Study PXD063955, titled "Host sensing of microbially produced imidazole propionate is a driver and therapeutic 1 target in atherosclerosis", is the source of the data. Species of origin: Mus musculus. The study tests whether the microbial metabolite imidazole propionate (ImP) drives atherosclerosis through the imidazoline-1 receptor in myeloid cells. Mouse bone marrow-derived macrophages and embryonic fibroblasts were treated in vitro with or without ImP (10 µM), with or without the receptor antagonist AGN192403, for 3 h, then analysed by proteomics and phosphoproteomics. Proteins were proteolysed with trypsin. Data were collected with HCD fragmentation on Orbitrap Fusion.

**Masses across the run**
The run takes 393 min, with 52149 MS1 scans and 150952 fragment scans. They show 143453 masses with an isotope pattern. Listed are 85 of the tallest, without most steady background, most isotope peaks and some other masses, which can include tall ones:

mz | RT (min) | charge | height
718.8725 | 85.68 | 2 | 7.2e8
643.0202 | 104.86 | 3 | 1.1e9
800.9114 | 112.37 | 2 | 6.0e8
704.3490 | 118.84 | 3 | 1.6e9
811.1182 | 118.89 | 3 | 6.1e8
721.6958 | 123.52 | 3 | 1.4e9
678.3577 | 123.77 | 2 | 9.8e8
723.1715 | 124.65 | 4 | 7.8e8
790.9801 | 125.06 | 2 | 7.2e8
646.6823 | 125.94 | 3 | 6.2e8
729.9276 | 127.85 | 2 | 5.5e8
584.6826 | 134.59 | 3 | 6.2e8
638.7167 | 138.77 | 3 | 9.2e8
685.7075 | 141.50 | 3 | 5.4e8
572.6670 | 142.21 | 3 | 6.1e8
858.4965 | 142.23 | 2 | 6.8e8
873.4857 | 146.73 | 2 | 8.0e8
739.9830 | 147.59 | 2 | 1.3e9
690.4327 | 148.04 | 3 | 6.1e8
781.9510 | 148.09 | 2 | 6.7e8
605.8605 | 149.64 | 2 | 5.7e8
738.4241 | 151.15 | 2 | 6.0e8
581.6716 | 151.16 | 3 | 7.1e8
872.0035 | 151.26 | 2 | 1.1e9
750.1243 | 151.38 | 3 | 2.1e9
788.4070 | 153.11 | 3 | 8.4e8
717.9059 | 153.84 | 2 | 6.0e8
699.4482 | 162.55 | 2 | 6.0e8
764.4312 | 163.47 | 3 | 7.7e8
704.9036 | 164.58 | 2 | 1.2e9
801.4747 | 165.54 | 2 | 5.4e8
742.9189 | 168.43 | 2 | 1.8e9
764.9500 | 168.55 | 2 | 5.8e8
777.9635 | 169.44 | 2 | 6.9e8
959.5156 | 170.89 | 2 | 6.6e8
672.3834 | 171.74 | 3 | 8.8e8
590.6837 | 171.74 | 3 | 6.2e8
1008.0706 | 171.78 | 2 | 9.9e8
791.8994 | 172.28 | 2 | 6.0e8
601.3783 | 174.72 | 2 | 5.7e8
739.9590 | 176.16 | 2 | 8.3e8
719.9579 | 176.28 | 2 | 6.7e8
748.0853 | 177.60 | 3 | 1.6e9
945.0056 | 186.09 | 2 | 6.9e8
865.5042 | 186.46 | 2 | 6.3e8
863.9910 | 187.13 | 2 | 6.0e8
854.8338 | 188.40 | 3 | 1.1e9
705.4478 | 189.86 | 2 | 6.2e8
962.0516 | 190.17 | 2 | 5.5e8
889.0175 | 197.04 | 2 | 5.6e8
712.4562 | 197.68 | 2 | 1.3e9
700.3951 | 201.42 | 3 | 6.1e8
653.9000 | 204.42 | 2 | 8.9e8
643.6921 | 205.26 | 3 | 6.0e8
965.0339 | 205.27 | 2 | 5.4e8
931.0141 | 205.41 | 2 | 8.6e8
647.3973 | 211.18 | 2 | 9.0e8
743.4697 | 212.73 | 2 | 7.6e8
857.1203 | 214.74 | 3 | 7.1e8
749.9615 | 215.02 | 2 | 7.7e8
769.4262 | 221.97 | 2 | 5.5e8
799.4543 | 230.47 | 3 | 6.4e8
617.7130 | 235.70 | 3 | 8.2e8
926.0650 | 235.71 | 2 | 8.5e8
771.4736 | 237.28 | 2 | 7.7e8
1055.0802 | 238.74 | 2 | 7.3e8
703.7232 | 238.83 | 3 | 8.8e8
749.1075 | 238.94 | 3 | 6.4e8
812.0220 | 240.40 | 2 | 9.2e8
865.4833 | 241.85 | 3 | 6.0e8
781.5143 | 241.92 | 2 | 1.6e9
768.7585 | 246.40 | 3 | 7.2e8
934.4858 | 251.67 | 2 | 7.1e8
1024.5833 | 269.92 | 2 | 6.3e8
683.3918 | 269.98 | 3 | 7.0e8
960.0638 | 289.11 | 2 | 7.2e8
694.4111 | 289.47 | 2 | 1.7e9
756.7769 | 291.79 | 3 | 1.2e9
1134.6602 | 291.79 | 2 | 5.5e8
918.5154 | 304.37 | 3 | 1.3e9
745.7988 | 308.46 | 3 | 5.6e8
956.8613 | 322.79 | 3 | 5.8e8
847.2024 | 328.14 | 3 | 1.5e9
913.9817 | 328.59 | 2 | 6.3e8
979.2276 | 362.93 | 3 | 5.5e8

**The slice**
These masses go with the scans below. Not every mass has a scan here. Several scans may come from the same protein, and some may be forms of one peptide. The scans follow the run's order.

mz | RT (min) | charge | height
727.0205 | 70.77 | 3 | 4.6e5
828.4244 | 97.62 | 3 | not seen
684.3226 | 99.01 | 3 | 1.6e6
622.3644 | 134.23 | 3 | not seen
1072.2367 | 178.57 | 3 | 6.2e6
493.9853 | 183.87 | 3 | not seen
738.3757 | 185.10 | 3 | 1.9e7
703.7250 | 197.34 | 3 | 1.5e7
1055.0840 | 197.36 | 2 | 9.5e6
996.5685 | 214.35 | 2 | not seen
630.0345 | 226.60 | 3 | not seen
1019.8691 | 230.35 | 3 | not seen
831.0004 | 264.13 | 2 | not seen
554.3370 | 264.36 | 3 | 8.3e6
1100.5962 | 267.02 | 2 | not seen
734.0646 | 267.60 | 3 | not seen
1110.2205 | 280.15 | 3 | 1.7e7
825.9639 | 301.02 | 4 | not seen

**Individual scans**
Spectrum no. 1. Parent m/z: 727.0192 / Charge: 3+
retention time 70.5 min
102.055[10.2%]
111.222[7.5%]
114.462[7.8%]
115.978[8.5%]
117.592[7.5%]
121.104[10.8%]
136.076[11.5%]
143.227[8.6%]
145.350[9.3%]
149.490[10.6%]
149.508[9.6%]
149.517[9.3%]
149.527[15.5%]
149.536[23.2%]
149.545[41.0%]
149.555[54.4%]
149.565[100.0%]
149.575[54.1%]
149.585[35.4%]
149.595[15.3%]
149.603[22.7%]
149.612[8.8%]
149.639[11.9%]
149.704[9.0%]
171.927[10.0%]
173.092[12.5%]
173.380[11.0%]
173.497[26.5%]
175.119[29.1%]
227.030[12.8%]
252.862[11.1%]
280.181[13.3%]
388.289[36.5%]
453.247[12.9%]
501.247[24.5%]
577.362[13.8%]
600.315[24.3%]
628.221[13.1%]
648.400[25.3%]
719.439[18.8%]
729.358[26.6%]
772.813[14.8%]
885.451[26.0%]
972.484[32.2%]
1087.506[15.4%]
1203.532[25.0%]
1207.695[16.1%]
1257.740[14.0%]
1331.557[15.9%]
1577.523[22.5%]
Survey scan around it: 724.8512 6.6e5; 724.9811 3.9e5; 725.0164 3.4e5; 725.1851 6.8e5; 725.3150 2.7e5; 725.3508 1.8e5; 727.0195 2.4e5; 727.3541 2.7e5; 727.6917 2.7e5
Fragment matches:
| m/z | ion |
|---|---|
| 175.119 | y1 |
| 501.247 | y3 |
| 600.315 | y4 |
| 729.358 | y5 |
| 885.451 | y7 |
| 972.484 | y8 |
| 1087.506 | y9 |
| 577.362 | b3 |
| 648.400 | b4 |
| 719.439 | b5 |
| 280.181 | b3-H2O++ |
| 102.055 | immonium E |
| 136.076 | immonium Y |
Suggested sequence: K(tmtpro)SGAAEEDDSGVEVYYR 0.98
Protein: Protein RRP5 homolog (Pdcd11, Q6NS46)

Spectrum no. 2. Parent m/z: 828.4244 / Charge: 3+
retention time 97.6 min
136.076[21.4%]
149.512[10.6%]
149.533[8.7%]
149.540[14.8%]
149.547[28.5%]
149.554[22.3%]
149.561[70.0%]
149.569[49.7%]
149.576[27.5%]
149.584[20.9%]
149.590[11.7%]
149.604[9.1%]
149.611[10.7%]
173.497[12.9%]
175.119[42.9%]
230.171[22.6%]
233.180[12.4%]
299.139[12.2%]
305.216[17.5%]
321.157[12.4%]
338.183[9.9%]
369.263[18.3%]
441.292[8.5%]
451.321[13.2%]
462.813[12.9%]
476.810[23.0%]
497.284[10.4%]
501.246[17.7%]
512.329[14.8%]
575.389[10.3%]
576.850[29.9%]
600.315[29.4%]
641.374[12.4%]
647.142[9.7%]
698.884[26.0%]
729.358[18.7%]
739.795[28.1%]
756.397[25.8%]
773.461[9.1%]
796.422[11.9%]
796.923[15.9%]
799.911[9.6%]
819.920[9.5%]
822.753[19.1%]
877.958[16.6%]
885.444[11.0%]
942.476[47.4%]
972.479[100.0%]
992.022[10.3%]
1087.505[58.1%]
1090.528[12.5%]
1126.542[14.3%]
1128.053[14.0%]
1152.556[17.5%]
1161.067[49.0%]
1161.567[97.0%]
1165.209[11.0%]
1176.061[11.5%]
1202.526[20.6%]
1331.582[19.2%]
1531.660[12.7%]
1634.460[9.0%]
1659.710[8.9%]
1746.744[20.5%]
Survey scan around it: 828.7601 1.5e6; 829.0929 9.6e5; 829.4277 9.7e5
Compared with scan 1, this peptide measures about 304.22 Da heavier. Shared peaks include that scan's y1, y3, y4, y5, y7, y8 and y9.
Fragment matches:
| m/z | ion |
|---|---|
| 175.119 | y1 |
| 338.183 | y2 |
| 501.246 | y3 |
| 600.315 | y4 |
| 729.358 | y5 |
| 885.444 | y7 |
| 972.479 | y8 |
| 1087.505 | y9 |
| 1202.526 | y10 |
| 1331.582 | y11 |
| 1531.660 | y13 |
| 1659.710 | y15 |
| 1746.744 | y16 |
| 369.263 | b1++ |
| 441.292 | b3++ |
| 476.810 | b4++ |
| 512.329 | b5++ |
| 576.850 | b6++ |
| 641.374 | b7++ |
| 698.884 | b8++ |
| 756.397 | b9++ |
| 799.911 | b10++ |
| 877.958 | b12++ |
| 942.476 | b13++ |
| 992.022 | b14++ |
| 321.157 | y2-NH3 |
| 819.920 | b11-NH3++ |
| 822.753 | prec-NH3+++ |
| 136.076 | immonium Y |
| 305.216 | intact tag |
Suggested sequence: (tmtpro)-K(tmtpro)SGAAEEDDSGVEVYYR 0.99
Protein: Protein RRP5 homolog (Pdcd11, Q6NS46)

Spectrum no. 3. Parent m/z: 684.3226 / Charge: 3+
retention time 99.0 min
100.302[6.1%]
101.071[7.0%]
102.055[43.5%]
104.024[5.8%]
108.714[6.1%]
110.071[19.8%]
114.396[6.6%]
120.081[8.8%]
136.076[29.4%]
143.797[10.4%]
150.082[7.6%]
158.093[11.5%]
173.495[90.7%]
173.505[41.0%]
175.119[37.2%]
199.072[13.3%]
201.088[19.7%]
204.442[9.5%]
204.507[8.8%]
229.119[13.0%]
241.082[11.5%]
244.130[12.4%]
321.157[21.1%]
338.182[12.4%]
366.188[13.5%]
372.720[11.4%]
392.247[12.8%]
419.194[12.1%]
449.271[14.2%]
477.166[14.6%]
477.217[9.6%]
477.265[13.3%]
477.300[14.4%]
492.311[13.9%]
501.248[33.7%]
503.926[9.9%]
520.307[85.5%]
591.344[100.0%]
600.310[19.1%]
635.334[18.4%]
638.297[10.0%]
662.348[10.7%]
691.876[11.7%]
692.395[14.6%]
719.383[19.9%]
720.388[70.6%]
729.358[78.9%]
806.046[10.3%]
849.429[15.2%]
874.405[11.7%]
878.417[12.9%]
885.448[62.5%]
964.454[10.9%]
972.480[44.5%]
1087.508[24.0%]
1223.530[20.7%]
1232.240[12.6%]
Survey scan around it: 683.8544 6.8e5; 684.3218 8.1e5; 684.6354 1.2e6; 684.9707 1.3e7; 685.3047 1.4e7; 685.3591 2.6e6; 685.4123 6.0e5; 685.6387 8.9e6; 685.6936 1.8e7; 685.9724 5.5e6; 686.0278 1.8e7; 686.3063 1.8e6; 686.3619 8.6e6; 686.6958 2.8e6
Relative to scan 1, the neutral mass is about 128.09 Da lighter. Recurring here: scan 1's y1, y3, y4, y5, y7, y8 and y9. Moved by the same mass: scan 1's b3 to 449.271 (b2 here), b4 to 520.307 (b3 here), b5 to 591.344 (b4 here).
Fragment matches:
| m/z | ion |
|---|---|
| 175.119 | y1 |
| 338.182 | y2 |
| 501.248 | y3 |
| 600.310 | y4 |
| 729.358 | y5 |
| 885.448 | y7 |
| 972.480 | y8 |
| 1087.508 | y9 |
| 392.247 | b1 |
| 449.271 | b2 |
| 520.307 | b3 |
| 591.344 | b4 |
| 720.388 | b5 |
| 849.429 | b6 |
| 964.454 | b7 |
| 1223.530 | b10 |
| 158.093 | y1-NH3 |
| 321.157 | y2-NH3 |
| 492.311 | a3 |
| 692.395 | a5 |
| 201.088 | internal-AE |
| 229.119 | internal-VE |
| 244.130 | internal-SGV |
| 102.055 | immonium E |
| 136.076 | immonium Y |
Suggested sequence: (tmtpro)-SGAAEEDDSGVEVYYR 0.99
Protein: Protein RRP5 homolog (Pdcd11, Q6NS46)

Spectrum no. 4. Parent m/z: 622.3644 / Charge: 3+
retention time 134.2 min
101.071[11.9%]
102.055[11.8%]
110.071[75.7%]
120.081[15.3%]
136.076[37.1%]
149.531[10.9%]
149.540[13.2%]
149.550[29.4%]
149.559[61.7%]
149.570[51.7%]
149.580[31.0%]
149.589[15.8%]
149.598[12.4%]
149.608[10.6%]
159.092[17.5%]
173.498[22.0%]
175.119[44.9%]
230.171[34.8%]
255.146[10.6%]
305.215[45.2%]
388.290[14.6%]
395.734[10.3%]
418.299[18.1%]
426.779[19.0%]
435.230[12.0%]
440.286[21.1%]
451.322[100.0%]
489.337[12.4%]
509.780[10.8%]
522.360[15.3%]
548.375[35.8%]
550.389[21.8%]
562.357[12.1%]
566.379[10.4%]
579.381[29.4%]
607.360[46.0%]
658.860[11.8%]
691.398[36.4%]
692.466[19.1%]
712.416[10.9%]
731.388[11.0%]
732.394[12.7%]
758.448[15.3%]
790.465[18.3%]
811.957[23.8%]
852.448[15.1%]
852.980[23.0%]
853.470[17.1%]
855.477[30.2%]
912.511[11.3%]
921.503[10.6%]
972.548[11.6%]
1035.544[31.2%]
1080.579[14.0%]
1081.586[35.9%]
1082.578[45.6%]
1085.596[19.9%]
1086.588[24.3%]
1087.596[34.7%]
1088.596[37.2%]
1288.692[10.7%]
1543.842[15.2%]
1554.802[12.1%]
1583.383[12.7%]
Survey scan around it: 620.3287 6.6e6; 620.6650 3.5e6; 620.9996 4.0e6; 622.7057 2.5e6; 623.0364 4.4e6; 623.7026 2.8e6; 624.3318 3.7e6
Fragment matches:
| m/z | ion |
|---|---|
| 451.322 | y1 |
| 579.381 | y2 |
| 692.466 | y3 |
| 1288.692 | y8 |
| 691.398 | b4 |
| 790.465 | b5 |
| 921.503 | b6 |
| 1035.544 | b7 |
| 562.357 | y2-NH3 |
| 548.375 | a3 |
| 101.071 | immonium Q |
| 110.071 | immonium H |
| 305.215 | intact tag |
Suggested sequence: (tmtpro)-GTLDVMNHIQK(tmtpro) at M+1 0.90
Protein: GPI alpha-1,2-mannosyltransferase 3 (Pigb, Q9JJQ0)

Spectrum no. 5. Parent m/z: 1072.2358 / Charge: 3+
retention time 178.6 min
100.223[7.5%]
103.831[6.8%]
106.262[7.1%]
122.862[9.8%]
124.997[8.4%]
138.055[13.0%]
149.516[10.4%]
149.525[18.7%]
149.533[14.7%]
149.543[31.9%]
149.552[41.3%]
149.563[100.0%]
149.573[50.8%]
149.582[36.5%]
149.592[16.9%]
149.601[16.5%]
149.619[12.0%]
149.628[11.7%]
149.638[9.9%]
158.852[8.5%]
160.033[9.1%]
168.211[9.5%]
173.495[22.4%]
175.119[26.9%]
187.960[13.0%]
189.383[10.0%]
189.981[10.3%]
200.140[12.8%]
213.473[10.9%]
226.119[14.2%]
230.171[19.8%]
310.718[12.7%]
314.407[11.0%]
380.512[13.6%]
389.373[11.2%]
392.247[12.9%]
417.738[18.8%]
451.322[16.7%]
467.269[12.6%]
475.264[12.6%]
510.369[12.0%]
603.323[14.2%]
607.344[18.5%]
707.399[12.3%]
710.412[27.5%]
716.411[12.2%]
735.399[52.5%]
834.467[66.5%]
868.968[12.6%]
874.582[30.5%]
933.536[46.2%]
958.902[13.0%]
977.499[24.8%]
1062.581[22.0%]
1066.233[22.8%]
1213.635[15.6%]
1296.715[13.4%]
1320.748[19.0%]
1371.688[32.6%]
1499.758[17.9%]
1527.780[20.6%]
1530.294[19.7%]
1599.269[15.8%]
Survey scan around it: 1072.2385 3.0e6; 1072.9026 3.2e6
Fragment matches:
| m/z | ion |
|---|---|
| 175.119 | y1 |
| 874.582 | y5 |
| 1320.748 | y9 |
| 710.412 | y10++ |
| 392.247 | b1 |
| 607.344 | b3 |
| 735.399 | b4 |
| 834.467 | b5 |
| 933.536 | b6 |
| 1062.581 | b7 |
| 707.399 | a4 |
| 1066.233 | prec-NH3+++ |
Suggested sequence: (tmtpro)-SSQQVVEQDNLFDVSTEEGPIK(tmtpro)R at M+1 0.85
Protein: Protein RRP5 homolog (Pdcd11, Q6NS46)

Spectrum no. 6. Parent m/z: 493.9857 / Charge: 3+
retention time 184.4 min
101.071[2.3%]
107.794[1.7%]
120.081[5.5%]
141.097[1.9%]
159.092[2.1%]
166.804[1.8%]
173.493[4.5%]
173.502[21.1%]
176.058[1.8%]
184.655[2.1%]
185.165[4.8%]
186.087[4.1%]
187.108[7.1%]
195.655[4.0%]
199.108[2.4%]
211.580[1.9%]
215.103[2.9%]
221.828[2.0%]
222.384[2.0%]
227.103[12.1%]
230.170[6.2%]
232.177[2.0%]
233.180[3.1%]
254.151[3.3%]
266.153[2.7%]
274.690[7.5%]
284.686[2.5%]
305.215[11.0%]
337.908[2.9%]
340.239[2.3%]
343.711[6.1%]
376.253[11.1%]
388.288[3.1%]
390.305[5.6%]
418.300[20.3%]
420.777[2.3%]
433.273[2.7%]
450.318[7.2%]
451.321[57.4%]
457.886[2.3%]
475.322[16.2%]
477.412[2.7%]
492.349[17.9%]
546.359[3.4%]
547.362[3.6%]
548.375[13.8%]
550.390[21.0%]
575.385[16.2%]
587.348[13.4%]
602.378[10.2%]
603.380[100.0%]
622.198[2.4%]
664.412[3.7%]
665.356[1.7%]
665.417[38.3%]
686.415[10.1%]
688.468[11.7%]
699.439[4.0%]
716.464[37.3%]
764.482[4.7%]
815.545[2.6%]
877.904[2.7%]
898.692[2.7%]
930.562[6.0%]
Fragment matches:
| m/z | ion |
|---|---|
| 451.321 | y1 |
| 550.390 | y2 |
| 665.417 | y3 |
| 764.482 | y4 |
| 418.300 | b1 |
| 475.322 | b2 |
| 603.380 | b3 |
| 716.464 | b4 |
| 930.562 | b6 |
| 699.439 | b4-NH3 |
| 390.305 | a1 |
| 575.385 | a3 |
| 688.468 | a4 |
| 186.087 | internal-GQ |
| 187.108 | internal-VD-CO |
| 215.103 | internal-VD |
| 101.071 | immonium Q |
| 305.215 | intact tag |
Suggested sequence: (tmtpro)-IGQLVDVK(tmtpro) 0.99
Protein: Protein RRP5 homolog (Pdcd11, Q6NS46)

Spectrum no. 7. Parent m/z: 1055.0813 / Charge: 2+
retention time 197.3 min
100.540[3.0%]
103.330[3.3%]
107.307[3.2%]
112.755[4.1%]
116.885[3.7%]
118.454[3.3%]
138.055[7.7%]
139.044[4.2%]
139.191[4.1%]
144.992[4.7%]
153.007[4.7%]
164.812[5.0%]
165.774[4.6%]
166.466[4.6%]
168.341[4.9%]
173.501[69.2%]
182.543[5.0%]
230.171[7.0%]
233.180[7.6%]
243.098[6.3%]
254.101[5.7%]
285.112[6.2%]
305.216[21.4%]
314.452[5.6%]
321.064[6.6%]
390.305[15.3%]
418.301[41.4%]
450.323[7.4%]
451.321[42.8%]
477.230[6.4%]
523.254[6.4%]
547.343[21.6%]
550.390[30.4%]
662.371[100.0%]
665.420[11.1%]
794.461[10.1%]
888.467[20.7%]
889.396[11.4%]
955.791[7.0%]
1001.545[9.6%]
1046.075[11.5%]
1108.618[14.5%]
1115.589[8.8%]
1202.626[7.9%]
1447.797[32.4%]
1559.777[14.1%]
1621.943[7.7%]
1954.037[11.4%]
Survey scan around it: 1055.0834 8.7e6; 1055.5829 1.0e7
Fragment matches:
| m/z | ion |
|---|---|
| 451.321 | y1 |
| 550.390 | y2 |
| 665.420 | y3 |
| 794.461 | y4 |
| 1108.618 | y7 |
| 1447.797 | y10 |
| 418.301 | b1 |
| 547.343 | b2 |
| 662.371 | b3 |
| 888.467 | b5 |
| 1001.545 | b6 |
| 1115.589 | b7 |
| 1202.626 | b8 |
| 1559.777 | b11 |
| 390.305 | a1 |
| 1046.075 | prec-H2O++ |
| 305.216 | intact tag |
Suggested sequence: (tmtpro)-IEDPEINSIEDVK(tmtpro) 0.99
Protein: Protein RRP5 homolog (Pdcd11, Q6NS46)

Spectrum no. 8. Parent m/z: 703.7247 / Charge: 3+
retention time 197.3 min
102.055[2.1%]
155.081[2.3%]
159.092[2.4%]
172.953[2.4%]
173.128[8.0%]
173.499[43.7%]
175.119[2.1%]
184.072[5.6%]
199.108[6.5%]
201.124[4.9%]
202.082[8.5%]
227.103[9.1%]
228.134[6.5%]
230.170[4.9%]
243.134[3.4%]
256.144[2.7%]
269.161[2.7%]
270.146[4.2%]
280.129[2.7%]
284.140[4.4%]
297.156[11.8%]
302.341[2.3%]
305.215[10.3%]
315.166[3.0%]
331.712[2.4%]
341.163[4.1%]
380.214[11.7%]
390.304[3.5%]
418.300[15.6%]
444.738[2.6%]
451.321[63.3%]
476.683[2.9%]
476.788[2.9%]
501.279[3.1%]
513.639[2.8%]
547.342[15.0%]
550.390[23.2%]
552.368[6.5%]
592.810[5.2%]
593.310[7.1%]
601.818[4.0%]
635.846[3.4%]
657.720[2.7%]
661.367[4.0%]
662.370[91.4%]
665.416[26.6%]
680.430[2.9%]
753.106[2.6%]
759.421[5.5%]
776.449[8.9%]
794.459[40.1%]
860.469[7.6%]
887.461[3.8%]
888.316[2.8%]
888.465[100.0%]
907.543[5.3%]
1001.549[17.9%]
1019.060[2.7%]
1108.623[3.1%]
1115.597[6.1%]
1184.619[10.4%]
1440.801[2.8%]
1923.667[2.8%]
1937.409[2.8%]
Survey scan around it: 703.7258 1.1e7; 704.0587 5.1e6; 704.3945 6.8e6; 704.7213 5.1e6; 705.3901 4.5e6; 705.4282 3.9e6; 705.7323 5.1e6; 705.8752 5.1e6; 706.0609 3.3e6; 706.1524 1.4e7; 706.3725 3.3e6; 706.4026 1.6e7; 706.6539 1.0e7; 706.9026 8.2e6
The same neutral mass as scan 7, in a different charge state and at about the same time. The peaks in common include scan 7's b5, b6, b7, y1, y2, y3, y4 and y7.
Fragment matches:
| m/z | ion |
|---|---|
| 451.321 | y1 |
| 550.390 | y2 |
| 665.416 | y3 |
| 794.459 | y4 |
| 907.543 | y5 |
| 1108.623 | y7 |
| 418.300 | b1 |
| 547.342 | b2 |
| 662.370 | b3 |
| 759.421 | b4 |
| 888.465 | b5 |
| 1001.549 | b6 |
| 1115.597 | b7 |
| 776.449 | y4-H2O |
| 1184.619 | b8-H2O |
| 390.304 | a1 |
| 860.469 | a5 |
| 173.128 | internal-SI-CO |
| 184.072 | internal-NS-H2O |
| 199.108 | internal-PE-CO |
| 201.124 | internal-SI |
| 202.082 | internal-NS |
| 227.103 | internal-PE |
| 228.134 | internal-IN |
| 243.134 | internal-EI |
| 297.156 | internal-INS-H2O |
| 315.166 | internal-INS |
| 102.055 | immonium E |
| 305.215 | intact tag |
Suggested sequence: (tmtpro)-IEDPEINSIEDVK(tmtpro) 0.99
Protein: Protein RRP5 homolog (Pdcd11, Q6NS46)

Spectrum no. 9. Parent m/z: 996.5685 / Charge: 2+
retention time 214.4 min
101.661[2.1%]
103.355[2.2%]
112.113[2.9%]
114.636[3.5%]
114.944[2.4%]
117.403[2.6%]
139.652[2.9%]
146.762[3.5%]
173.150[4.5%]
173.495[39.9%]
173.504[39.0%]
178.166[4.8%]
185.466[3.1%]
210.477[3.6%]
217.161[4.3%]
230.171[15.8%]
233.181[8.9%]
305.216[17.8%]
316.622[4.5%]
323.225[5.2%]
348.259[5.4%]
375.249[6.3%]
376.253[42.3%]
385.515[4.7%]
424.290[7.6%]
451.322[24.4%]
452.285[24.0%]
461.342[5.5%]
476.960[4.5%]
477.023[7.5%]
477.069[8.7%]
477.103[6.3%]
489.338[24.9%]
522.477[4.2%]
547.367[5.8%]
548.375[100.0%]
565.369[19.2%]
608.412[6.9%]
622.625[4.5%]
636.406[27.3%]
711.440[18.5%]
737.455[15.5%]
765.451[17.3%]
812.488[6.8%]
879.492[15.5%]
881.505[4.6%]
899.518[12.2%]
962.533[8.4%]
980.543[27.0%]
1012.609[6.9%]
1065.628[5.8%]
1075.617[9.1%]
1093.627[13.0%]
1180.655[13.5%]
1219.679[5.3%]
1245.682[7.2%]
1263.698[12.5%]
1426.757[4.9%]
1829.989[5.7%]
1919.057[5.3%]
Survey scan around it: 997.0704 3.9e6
Fragment matches:
| m/z | ion |
|---|---|
| 451.322 | y1 |
| 548.375 | y2 |
| 711.440 | y3 |
| 812.488 | y4 |
| 899.518 | y5 |
| 1012.609 | y6 |
| 376.253 | b1 |
| 489.338 | b2 |
| 636.406 | b3 |
| 765.451 | b4 |
| 879.492 | b5 |
| 980.543 | b6 |
| 1093.627 | b7 |
| 1180.655 | b8 |
| 881.505 | y5-H2O |
| 962.533 | b6-H2O |
| 1075.617 | b7-H2O |
| 1263.698 | b9-H2O |
| 1426.757 | b10-H2O |
| 348.259 | a1 |
| 461.342 | a2 |
| 608.412 | a3 |
| 737.455 | a4 |
| 1065.628 | a7 |
| 305.216 | intact tag |
Suggested sequence: (tmtpro)-AIFENTLSTYPK(tmtpro) 0.99
Protein: Protein RRP5 homolog (Pdcd11, Q6NS46)

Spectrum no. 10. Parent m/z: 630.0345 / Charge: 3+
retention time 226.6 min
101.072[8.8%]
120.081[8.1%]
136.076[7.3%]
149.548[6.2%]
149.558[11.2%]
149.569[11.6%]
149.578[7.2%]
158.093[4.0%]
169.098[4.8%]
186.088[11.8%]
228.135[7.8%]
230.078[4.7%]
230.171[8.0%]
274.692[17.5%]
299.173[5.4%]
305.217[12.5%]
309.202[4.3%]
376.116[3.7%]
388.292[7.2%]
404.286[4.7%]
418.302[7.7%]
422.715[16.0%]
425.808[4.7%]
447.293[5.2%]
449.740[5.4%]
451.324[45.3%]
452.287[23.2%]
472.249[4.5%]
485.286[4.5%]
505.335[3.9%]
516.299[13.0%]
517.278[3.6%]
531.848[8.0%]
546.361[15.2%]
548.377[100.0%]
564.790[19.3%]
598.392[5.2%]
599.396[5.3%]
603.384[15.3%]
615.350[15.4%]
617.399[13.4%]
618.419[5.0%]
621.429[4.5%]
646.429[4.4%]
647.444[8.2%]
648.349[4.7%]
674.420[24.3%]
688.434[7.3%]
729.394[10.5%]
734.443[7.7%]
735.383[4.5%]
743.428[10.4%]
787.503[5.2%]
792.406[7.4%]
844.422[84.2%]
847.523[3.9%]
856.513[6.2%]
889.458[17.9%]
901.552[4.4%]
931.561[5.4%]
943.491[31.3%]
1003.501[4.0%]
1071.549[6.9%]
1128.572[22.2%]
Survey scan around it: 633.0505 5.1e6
Fragment matches:
| m/z | ion |
|---|---|
| 451.324 | y1 |
| 548.377 | y2 |
| 274.692 | y2++ |
| 647.444 | y3 |
| 452.287 | b1 |
| 615.350 | b2 |
| 729.394 | b3 |
| 844.422 | b4 |
| 943.491 | b5 |
| 1071.549 | b6 |
| 1128.572 | b7 |
| 158.093 | internal-QG-CO |
| 186.088 | internal-QG |
| 228.135 | internal-VQ |
| 230.078 | internal-ND |
| 299.173 | internal-QGL |
| 101.072 | immonium Q |
| 120.081 | immonium F |
| 136.076 | immonium Y |
| 305.217 | intact tag |
Suggested sequence: (tmtpro)-FYNDVQGLVPK(tmtpro) 0.99
Protein: Protein RRP5 homolog (Pdcd11, Q6NS46)

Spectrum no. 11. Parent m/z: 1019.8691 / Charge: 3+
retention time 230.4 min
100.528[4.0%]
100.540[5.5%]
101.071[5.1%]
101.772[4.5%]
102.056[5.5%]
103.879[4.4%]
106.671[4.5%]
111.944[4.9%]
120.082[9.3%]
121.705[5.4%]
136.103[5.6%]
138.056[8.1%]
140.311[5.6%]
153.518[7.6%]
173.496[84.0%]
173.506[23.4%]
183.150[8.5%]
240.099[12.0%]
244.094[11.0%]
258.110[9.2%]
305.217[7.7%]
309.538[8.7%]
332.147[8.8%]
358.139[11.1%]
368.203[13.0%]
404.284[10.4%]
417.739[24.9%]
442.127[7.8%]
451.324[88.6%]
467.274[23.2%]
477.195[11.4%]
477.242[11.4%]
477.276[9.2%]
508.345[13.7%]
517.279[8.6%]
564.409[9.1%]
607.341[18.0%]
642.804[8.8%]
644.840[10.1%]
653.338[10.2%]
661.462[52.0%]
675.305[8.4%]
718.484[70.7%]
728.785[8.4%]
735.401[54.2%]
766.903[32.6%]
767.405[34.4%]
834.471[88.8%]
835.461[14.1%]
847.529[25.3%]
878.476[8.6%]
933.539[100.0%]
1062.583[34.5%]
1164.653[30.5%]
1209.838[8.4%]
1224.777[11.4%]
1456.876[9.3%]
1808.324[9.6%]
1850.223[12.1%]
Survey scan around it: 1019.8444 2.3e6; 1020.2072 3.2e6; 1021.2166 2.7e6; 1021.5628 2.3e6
Fragment matches:
| m/z | ion |
|---|---|
| 451.324 | y1 |
| 564.409 | y2 |
| 661.462 | y3 |
| 718.484 | y4 |
| 847.529 | y5 |
| 1164.653 | y8 |
| 607.341 | b3 |
| 735.401 | b4 |
| 834.471 | b5 |
| 933.539 | b6 |
| 1062.583 | b7 |
| 240.099 | internal-EQ-H2O |
| 244.094 | internal-QD |
| 258.110 | internal-EQ |
| 358.139 | internal-QDN |
| 101.071 | immonium Q |
| 102.056 | immonium E |
| 120.082 | immonium F |
| 305.217 | intact tag |
Suggested sequence: (tmtpro)-SSQQVVEQDNLFDVSTEEGPIK(tmtpro) 0.99
Protein: Protein RRP5 homolog (Pdcd11, Q6NS46)

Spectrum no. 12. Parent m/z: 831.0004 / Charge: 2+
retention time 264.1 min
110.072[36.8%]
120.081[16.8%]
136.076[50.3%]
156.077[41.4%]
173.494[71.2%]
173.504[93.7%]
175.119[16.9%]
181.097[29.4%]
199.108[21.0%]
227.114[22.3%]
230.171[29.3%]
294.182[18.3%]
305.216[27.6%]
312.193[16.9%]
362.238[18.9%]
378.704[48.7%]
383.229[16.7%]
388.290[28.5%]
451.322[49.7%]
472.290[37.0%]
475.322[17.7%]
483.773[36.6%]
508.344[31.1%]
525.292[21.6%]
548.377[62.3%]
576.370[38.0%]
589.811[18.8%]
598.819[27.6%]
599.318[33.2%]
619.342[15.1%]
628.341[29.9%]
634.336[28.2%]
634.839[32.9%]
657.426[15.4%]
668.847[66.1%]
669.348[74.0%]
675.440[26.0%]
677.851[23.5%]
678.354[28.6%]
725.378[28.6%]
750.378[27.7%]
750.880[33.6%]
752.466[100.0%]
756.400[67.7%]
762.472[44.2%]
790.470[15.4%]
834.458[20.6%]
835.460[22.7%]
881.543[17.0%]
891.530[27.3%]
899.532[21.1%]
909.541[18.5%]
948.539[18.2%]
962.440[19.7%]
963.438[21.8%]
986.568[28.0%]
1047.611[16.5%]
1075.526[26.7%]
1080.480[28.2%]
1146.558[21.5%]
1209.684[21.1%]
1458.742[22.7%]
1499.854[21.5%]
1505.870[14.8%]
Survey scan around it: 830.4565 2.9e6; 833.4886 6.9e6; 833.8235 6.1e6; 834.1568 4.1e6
Fragment matches:
| m/z | ion |
|---|---|
| 451.322 | y1 |
| 508.344 | y2 |
| 752.466 | y4 |
| 899.532 | y5 |
| 986.568 | y6 |
| 362.238 | b1 |
| 475.322 | b2 |
| 576.370 | b3 |
| 675.440 | b4 |
| 762.472 | b5 |
| 909.541 | b6 |
| 657.426 | b4-H2O |
| 891.530 | b6-H2O |
| 548.377 | a3 |
| 881.543 | a6 |
| 120.081 | immonium F |
| 305.216 | intact tag |
Suggested sequence: (tmtpro)-GLTVSFPFGK(tmtpro) 0.99
Protein: Protein RRP5 homolog (Pdcd11, Q6NS46)

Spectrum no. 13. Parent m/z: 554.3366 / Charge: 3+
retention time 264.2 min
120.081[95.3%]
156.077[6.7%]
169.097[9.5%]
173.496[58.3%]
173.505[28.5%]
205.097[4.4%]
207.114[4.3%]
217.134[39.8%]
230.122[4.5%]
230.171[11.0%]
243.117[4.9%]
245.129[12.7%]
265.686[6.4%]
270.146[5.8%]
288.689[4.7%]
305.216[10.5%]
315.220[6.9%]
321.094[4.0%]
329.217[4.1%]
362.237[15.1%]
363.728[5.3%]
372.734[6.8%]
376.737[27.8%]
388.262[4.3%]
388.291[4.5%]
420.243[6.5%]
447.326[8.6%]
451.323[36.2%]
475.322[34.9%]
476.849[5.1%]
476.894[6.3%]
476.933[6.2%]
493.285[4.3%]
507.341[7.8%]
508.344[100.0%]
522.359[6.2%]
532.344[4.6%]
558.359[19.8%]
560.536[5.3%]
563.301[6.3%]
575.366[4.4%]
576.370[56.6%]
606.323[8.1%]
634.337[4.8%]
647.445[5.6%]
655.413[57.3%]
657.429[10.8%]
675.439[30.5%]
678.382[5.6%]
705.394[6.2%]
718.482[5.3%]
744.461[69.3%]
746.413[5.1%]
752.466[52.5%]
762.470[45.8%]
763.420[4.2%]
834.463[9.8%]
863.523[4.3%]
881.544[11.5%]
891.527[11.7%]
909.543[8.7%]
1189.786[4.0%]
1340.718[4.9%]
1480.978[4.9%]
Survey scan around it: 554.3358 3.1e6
The same neutral mass as scan 12, at another charge and at about the same time. Shared peaks include scan 12's b2, b3, b4, b5, b6, y1, y2 and y4.
Fragment matches:
| m/z | ion |
|---|---|
| 451.323 | y1 |
| 508.344 | y2 |
| 655.413 | y3 |
| 752.466 | y4 |
| 376.737 | y4++ |
| 362.237 | b1 |
| 475.322 | b2 |
| 576.370 | b3 |
| 675.439 | b4 |
| 762.470 | b5 |
| 909.543 | b6 |
| 558.359 | b3-H2O |
| 657.429 | b4-H2O |
| 744.461 | b5-H2O |
| 891.527 | b6-H2O |
| 447.326 | a2 |
| 647.445 | a4 |
| 881.544 | a6 |
| 205.097 | internal-FG |
| 217.134 | internal-FP-CO |
| 245.129 | internal-FP |
| 120.081 | immonium F |
| 305.216 | intact tag |
Suggested sequence: (tmtpro)-GLTVSFPFGK(tmtpro) 0.99
Protein: Protein RRP5 homolog (Pdcd11, Q6NS46)

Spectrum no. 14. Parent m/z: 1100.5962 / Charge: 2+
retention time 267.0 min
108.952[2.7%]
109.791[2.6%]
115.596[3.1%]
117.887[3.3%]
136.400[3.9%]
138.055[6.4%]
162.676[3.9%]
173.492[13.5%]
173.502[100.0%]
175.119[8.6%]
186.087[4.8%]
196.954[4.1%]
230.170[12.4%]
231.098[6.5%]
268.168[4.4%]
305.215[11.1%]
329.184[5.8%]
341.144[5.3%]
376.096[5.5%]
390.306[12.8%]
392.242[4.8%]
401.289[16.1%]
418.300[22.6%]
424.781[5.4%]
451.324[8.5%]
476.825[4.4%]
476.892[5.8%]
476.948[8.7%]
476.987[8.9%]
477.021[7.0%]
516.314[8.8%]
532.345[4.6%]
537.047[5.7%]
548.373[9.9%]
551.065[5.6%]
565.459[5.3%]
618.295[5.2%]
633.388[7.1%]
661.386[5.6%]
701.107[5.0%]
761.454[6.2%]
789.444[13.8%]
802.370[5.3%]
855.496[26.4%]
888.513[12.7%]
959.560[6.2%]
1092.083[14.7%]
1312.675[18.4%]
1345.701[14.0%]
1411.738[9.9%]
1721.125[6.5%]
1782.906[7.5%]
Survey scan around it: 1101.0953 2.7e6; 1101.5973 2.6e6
Fragment matches:
| m/z | ion |
|---|---|
| 175.119 | y1 |
| 401.289 | y3 |
| 516.314 | y4 |
| 855.496 | y7 |
| 1312.675 | y11 |
| 1411.738 | y12 |
| 1782.906 | y15 |
| 418.300 | b1 |
| 532.345 | b2 |
| 661.386 | b3 |
| 789.444 | b4 |
| 888.513 | b5 |
| 959.560 | b6 |
| 1345.701 | b9 |
| 390.306 | a1 |
| 633.388 | a3 |
| 761.454 | a4 |
| 1092.083 | prec-NH3++ |
| 305.215 | intact tag |
Suggested sequence: (tmtpro)-LNEQVAQEEPLEDLLR 0.99
Protein: Protein RRP5 homolog (Pdcd11, Q6NS46)

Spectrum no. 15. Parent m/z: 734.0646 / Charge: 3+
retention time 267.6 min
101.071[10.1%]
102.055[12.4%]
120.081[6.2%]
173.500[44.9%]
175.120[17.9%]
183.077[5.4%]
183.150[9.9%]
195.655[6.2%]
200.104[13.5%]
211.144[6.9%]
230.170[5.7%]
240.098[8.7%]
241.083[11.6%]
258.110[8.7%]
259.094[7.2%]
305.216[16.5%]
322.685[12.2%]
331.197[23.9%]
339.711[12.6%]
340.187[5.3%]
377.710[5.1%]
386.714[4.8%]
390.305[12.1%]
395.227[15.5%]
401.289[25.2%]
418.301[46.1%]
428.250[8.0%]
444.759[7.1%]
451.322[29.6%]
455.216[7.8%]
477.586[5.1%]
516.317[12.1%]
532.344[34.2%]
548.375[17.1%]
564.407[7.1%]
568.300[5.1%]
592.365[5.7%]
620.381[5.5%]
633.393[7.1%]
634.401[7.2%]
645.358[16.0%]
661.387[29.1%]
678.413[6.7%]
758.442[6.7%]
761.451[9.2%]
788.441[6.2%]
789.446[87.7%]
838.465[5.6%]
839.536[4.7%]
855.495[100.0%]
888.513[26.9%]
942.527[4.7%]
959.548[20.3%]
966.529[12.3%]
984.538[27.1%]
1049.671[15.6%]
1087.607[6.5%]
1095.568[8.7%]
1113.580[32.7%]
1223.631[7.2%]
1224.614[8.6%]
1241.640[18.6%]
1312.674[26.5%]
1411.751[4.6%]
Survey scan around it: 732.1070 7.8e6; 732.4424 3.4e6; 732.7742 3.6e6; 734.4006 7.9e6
Same neutral mass as scan 14, in a different charge state. Shared peaks include scan 14's b5, b6, y1, y3, y4, y7, y11 and y12.
Fragment matches:
| m/z | ion |
|---|---|
| 175.120 | y1 |
| 401.289 | y3 |
| 516.317 | y4 |
| 645.358 | y5 |
| 758.442 | y6 |
| 855.495 | y7 |
| 428.250 | y7++ |
| 984.538 | y8 |
| 1113.580 | y9 |
| 1241.640 | y10 |
| 1312.674 | y11 |
| 1411.751 | y12 |
| 418.301 | b1 |
| 532.344 | b2 |
| 661.387 | b3 |
| 789.446 | b4 |
| 888.513 | b5 |
| 959.548 | b6 |
| 1087.607 | b7 |
| 838.465 | y7-NH3 |
| 966.529 | y8-H2O |
| 1095.568 | y9-H2O |
| 1223.631 | y10-H2O |
| 1224.614 | y10-NH3 |
| 942.527 | b6-NH3 |
| 390.305 | a1 |
| 633.393 | a3 |
| 761.451 | a4 |
| 183.150 | internal-PL-CO |
| 200.104 | internal-AQ |
| 211.144 | internal-PL |
| 240.098 | internal-EQ-H2O |
| 241.083 | internal-EE-H2O |
| 258.110 | internal-EQ |
| 259.094 | internal-EE |
| 340.187 | internal-EPL |
| 455.216 | internal-PLED |
| 568.300 | internal-PLEDL |
| 101.071 | immonium Q |
| 102.055 | immonium E |
| 305.216 | intact tag |
Suggested sequence: (tmtpro)-LNEQVAQEEPLEDLLR 0.99
Protein: Protein RRP5 homolog (Pdcd11, Q6NS46)

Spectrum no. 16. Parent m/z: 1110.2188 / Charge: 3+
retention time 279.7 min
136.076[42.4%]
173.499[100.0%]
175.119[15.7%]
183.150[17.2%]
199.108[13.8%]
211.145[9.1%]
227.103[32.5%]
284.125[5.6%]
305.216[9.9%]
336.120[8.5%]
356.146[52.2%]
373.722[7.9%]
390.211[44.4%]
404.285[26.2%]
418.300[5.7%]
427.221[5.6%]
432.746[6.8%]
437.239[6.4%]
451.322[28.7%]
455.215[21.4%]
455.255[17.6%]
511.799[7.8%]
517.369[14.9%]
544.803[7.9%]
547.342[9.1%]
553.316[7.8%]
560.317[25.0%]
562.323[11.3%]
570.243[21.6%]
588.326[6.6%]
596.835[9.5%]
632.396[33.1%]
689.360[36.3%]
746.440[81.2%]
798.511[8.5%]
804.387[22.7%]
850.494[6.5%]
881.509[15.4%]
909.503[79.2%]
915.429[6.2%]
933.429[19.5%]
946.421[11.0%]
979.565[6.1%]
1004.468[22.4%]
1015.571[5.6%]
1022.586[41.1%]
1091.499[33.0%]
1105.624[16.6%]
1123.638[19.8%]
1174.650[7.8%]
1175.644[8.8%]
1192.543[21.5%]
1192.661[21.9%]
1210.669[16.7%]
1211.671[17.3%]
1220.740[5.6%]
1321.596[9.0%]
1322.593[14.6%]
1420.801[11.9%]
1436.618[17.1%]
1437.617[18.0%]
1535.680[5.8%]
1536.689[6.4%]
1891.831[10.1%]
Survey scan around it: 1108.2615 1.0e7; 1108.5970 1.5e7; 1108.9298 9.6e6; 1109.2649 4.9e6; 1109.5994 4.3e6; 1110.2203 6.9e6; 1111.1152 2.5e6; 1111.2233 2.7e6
Fragment matches:
| m/z | ion |
|---|---|
| 175.119 | y1 |
| 547.342 | b2 |
| 909.503 | b5 |
| 1022.586 | b6 |
| 1123.638 | b7 |
| 1210.669 | b8 |
| 1105.624 | b7-H2O |
| 1192.661 | b8-H2O |
| 881.509 | a5 |
| 136.076 | immonium Y |
| 305.216 | intact tag |
| 1211.671 | b8 13C |
Suggested sequence: (tmtpro)-EINTFLTSGNYERAATFFHTHWPER 0.80 / (tmtpro)-IENTFLTSGNYERAATFFHTHWPER 0.10
These differ by one swap of neighbours.
Protein: GPI alpha-1,2-mannosyltransferase 3 (Pigb, Q9JJQ0), if the peptide is right

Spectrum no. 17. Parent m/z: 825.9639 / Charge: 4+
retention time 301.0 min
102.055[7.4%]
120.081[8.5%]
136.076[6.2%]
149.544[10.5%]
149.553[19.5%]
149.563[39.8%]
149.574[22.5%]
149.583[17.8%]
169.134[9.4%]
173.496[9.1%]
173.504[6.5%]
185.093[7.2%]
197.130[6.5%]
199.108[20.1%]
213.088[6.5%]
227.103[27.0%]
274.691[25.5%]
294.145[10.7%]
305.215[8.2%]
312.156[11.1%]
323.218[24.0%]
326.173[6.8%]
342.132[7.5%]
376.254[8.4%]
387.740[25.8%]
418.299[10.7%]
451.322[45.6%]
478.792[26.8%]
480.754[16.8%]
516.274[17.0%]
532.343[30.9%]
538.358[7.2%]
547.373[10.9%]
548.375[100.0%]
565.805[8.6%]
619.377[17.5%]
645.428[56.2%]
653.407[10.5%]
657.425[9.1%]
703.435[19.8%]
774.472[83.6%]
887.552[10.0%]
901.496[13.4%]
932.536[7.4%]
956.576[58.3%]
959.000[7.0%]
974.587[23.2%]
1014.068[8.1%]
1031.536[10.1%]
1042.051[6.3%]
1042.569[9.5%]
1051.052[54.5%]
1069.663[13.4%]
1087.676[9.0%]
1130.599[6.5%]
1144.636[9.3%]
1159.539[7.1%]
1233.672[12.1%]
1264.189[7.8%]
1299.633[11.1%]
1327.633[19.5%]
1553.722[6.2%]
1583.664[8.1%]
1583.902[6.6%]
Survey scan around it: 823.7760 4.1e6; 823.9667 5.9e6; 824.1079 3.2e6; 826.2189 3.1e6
Fragment matches:
| m/z | ion |
|---|---|
| 451.322 | y1 |
| 548.375 | y2 |
| 274.691 | y2++ |
| 387.740 | y4++ |
| 901.496 | y14++ |
| 1051.052 | y17++ |
| 532.343 | b2 |
| 645.428 | b3 |
| 774.472 | b4 |
| 887.552 | b5 |
| 974.587 | b6 |
| 1087.676 | b7 |
| 1264.189 | b21++ |
| 1042.051 | y17-H2O++ |
| 956.576 | b6-H2O |
| 1069.663 | b7-H2O |
| 1583.902 | b12-NH3 |
| 185.093 | internal-PS |
| 199.108 | internal-PE-CO |
| 213.088 | internal-PD |
| 227.103 | internal-PE |
| 312.156 | internal-PDV |
| 102.055 | immonium E |
| 120.081 | immonium F |
| 305.215 | intact tag |
Suggested sequence: (tmtpro)-NLIELSLLPSDTGRPDVFSPAPEPK(tmtpro) 0.98
Protein: Protein RRP5 homolog (Pdcd11, Q6NS46)

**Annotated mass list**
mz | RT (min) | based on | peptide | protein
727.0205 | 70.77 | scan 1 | K(tmtpro)SGAAEEDDSGVEVYYR | Pdcd11
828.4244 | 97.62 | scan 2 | (tmtpro)-K(tmtpro)SGAAEEDDSGVEVYYR | Pdcd11
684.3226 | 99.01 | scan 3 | (tmtpro)-SGAAEEDDSGVEVYYR | Pdcd11
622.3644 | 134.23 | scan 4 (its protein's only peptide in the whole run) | (tmtpro)-GTLDVMNHIQK(tmtpro) at M+1 | Pigb (rests on one peptide)
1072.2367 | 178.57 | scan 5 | (tmtpro)-SSQQVVEQDNLFDVSTEEGPIK(tmtpro)R at M+1 | Pdcd11
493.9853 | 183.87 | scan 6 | (tmtpro)-IGQLVDVK(tmtpro) | Pdcd11
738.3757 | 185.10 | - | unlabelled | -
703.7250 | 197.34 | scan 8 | (tmtpro)-IEDPEINSIEDVK(tmtpro) | Pdcd11
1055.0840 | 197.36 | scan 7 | (tmtpro)-IEDPEINSIEDVK(tmtpro) | Pdcd11
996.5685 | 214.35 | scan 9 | (tmtpro)-AIFENTLSTYPK(tmtpro) | Pdcd11
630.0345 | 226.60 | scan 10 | (tmtpro)-FYNDVQGLVPK(tmtpro) | Pdcd11
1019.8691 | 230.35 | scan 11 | (tmtpro)-SSQQVVEQDNLFDVSTEEGPIK(tmtpro) | Pdcd11
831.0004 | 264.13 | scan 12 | (tmtpro)-GLTVSFPFGK(tmtpro) | Pdcd11
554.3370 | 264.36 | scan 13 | (tmtpro)-GLTVSFPFGK(tmtpro) | Pdcd11
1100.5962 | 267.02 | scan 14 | (tmtpro)-LNEQVAQEEPLEDLLR | Pdcd11
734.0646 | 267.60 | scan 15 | (tmtpro)-LNEQVAQEEPLEDLLR | Pdcd11
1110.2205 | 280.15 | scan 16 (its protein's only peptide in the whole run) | (tmtpro)-EINTFLTSGNYERAATFFHTHWPER (uncertain) | Pigb, if the peptide is right (rests on one peptide)
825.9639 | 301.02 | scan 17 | (tmtpro)-NLIELSLLPSDTGRPDVFSPAPEPK(tmtpro) | Pdcd11

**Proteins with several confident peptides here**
- Scans 1, 2, 3, 5, 6, 7, 8, 9, 10, 11, 12, 13, 14, 15 and 17: 11 peptides of Protein RRP5 homolog (Pdcd11, Q6NS46). These scans cover residues 22-44, 123-138, 561-571, 635-642, 1256-1265, 1321-1333, 1400-1424, 1481-1497 and 1773-1784 of its 1862 residues.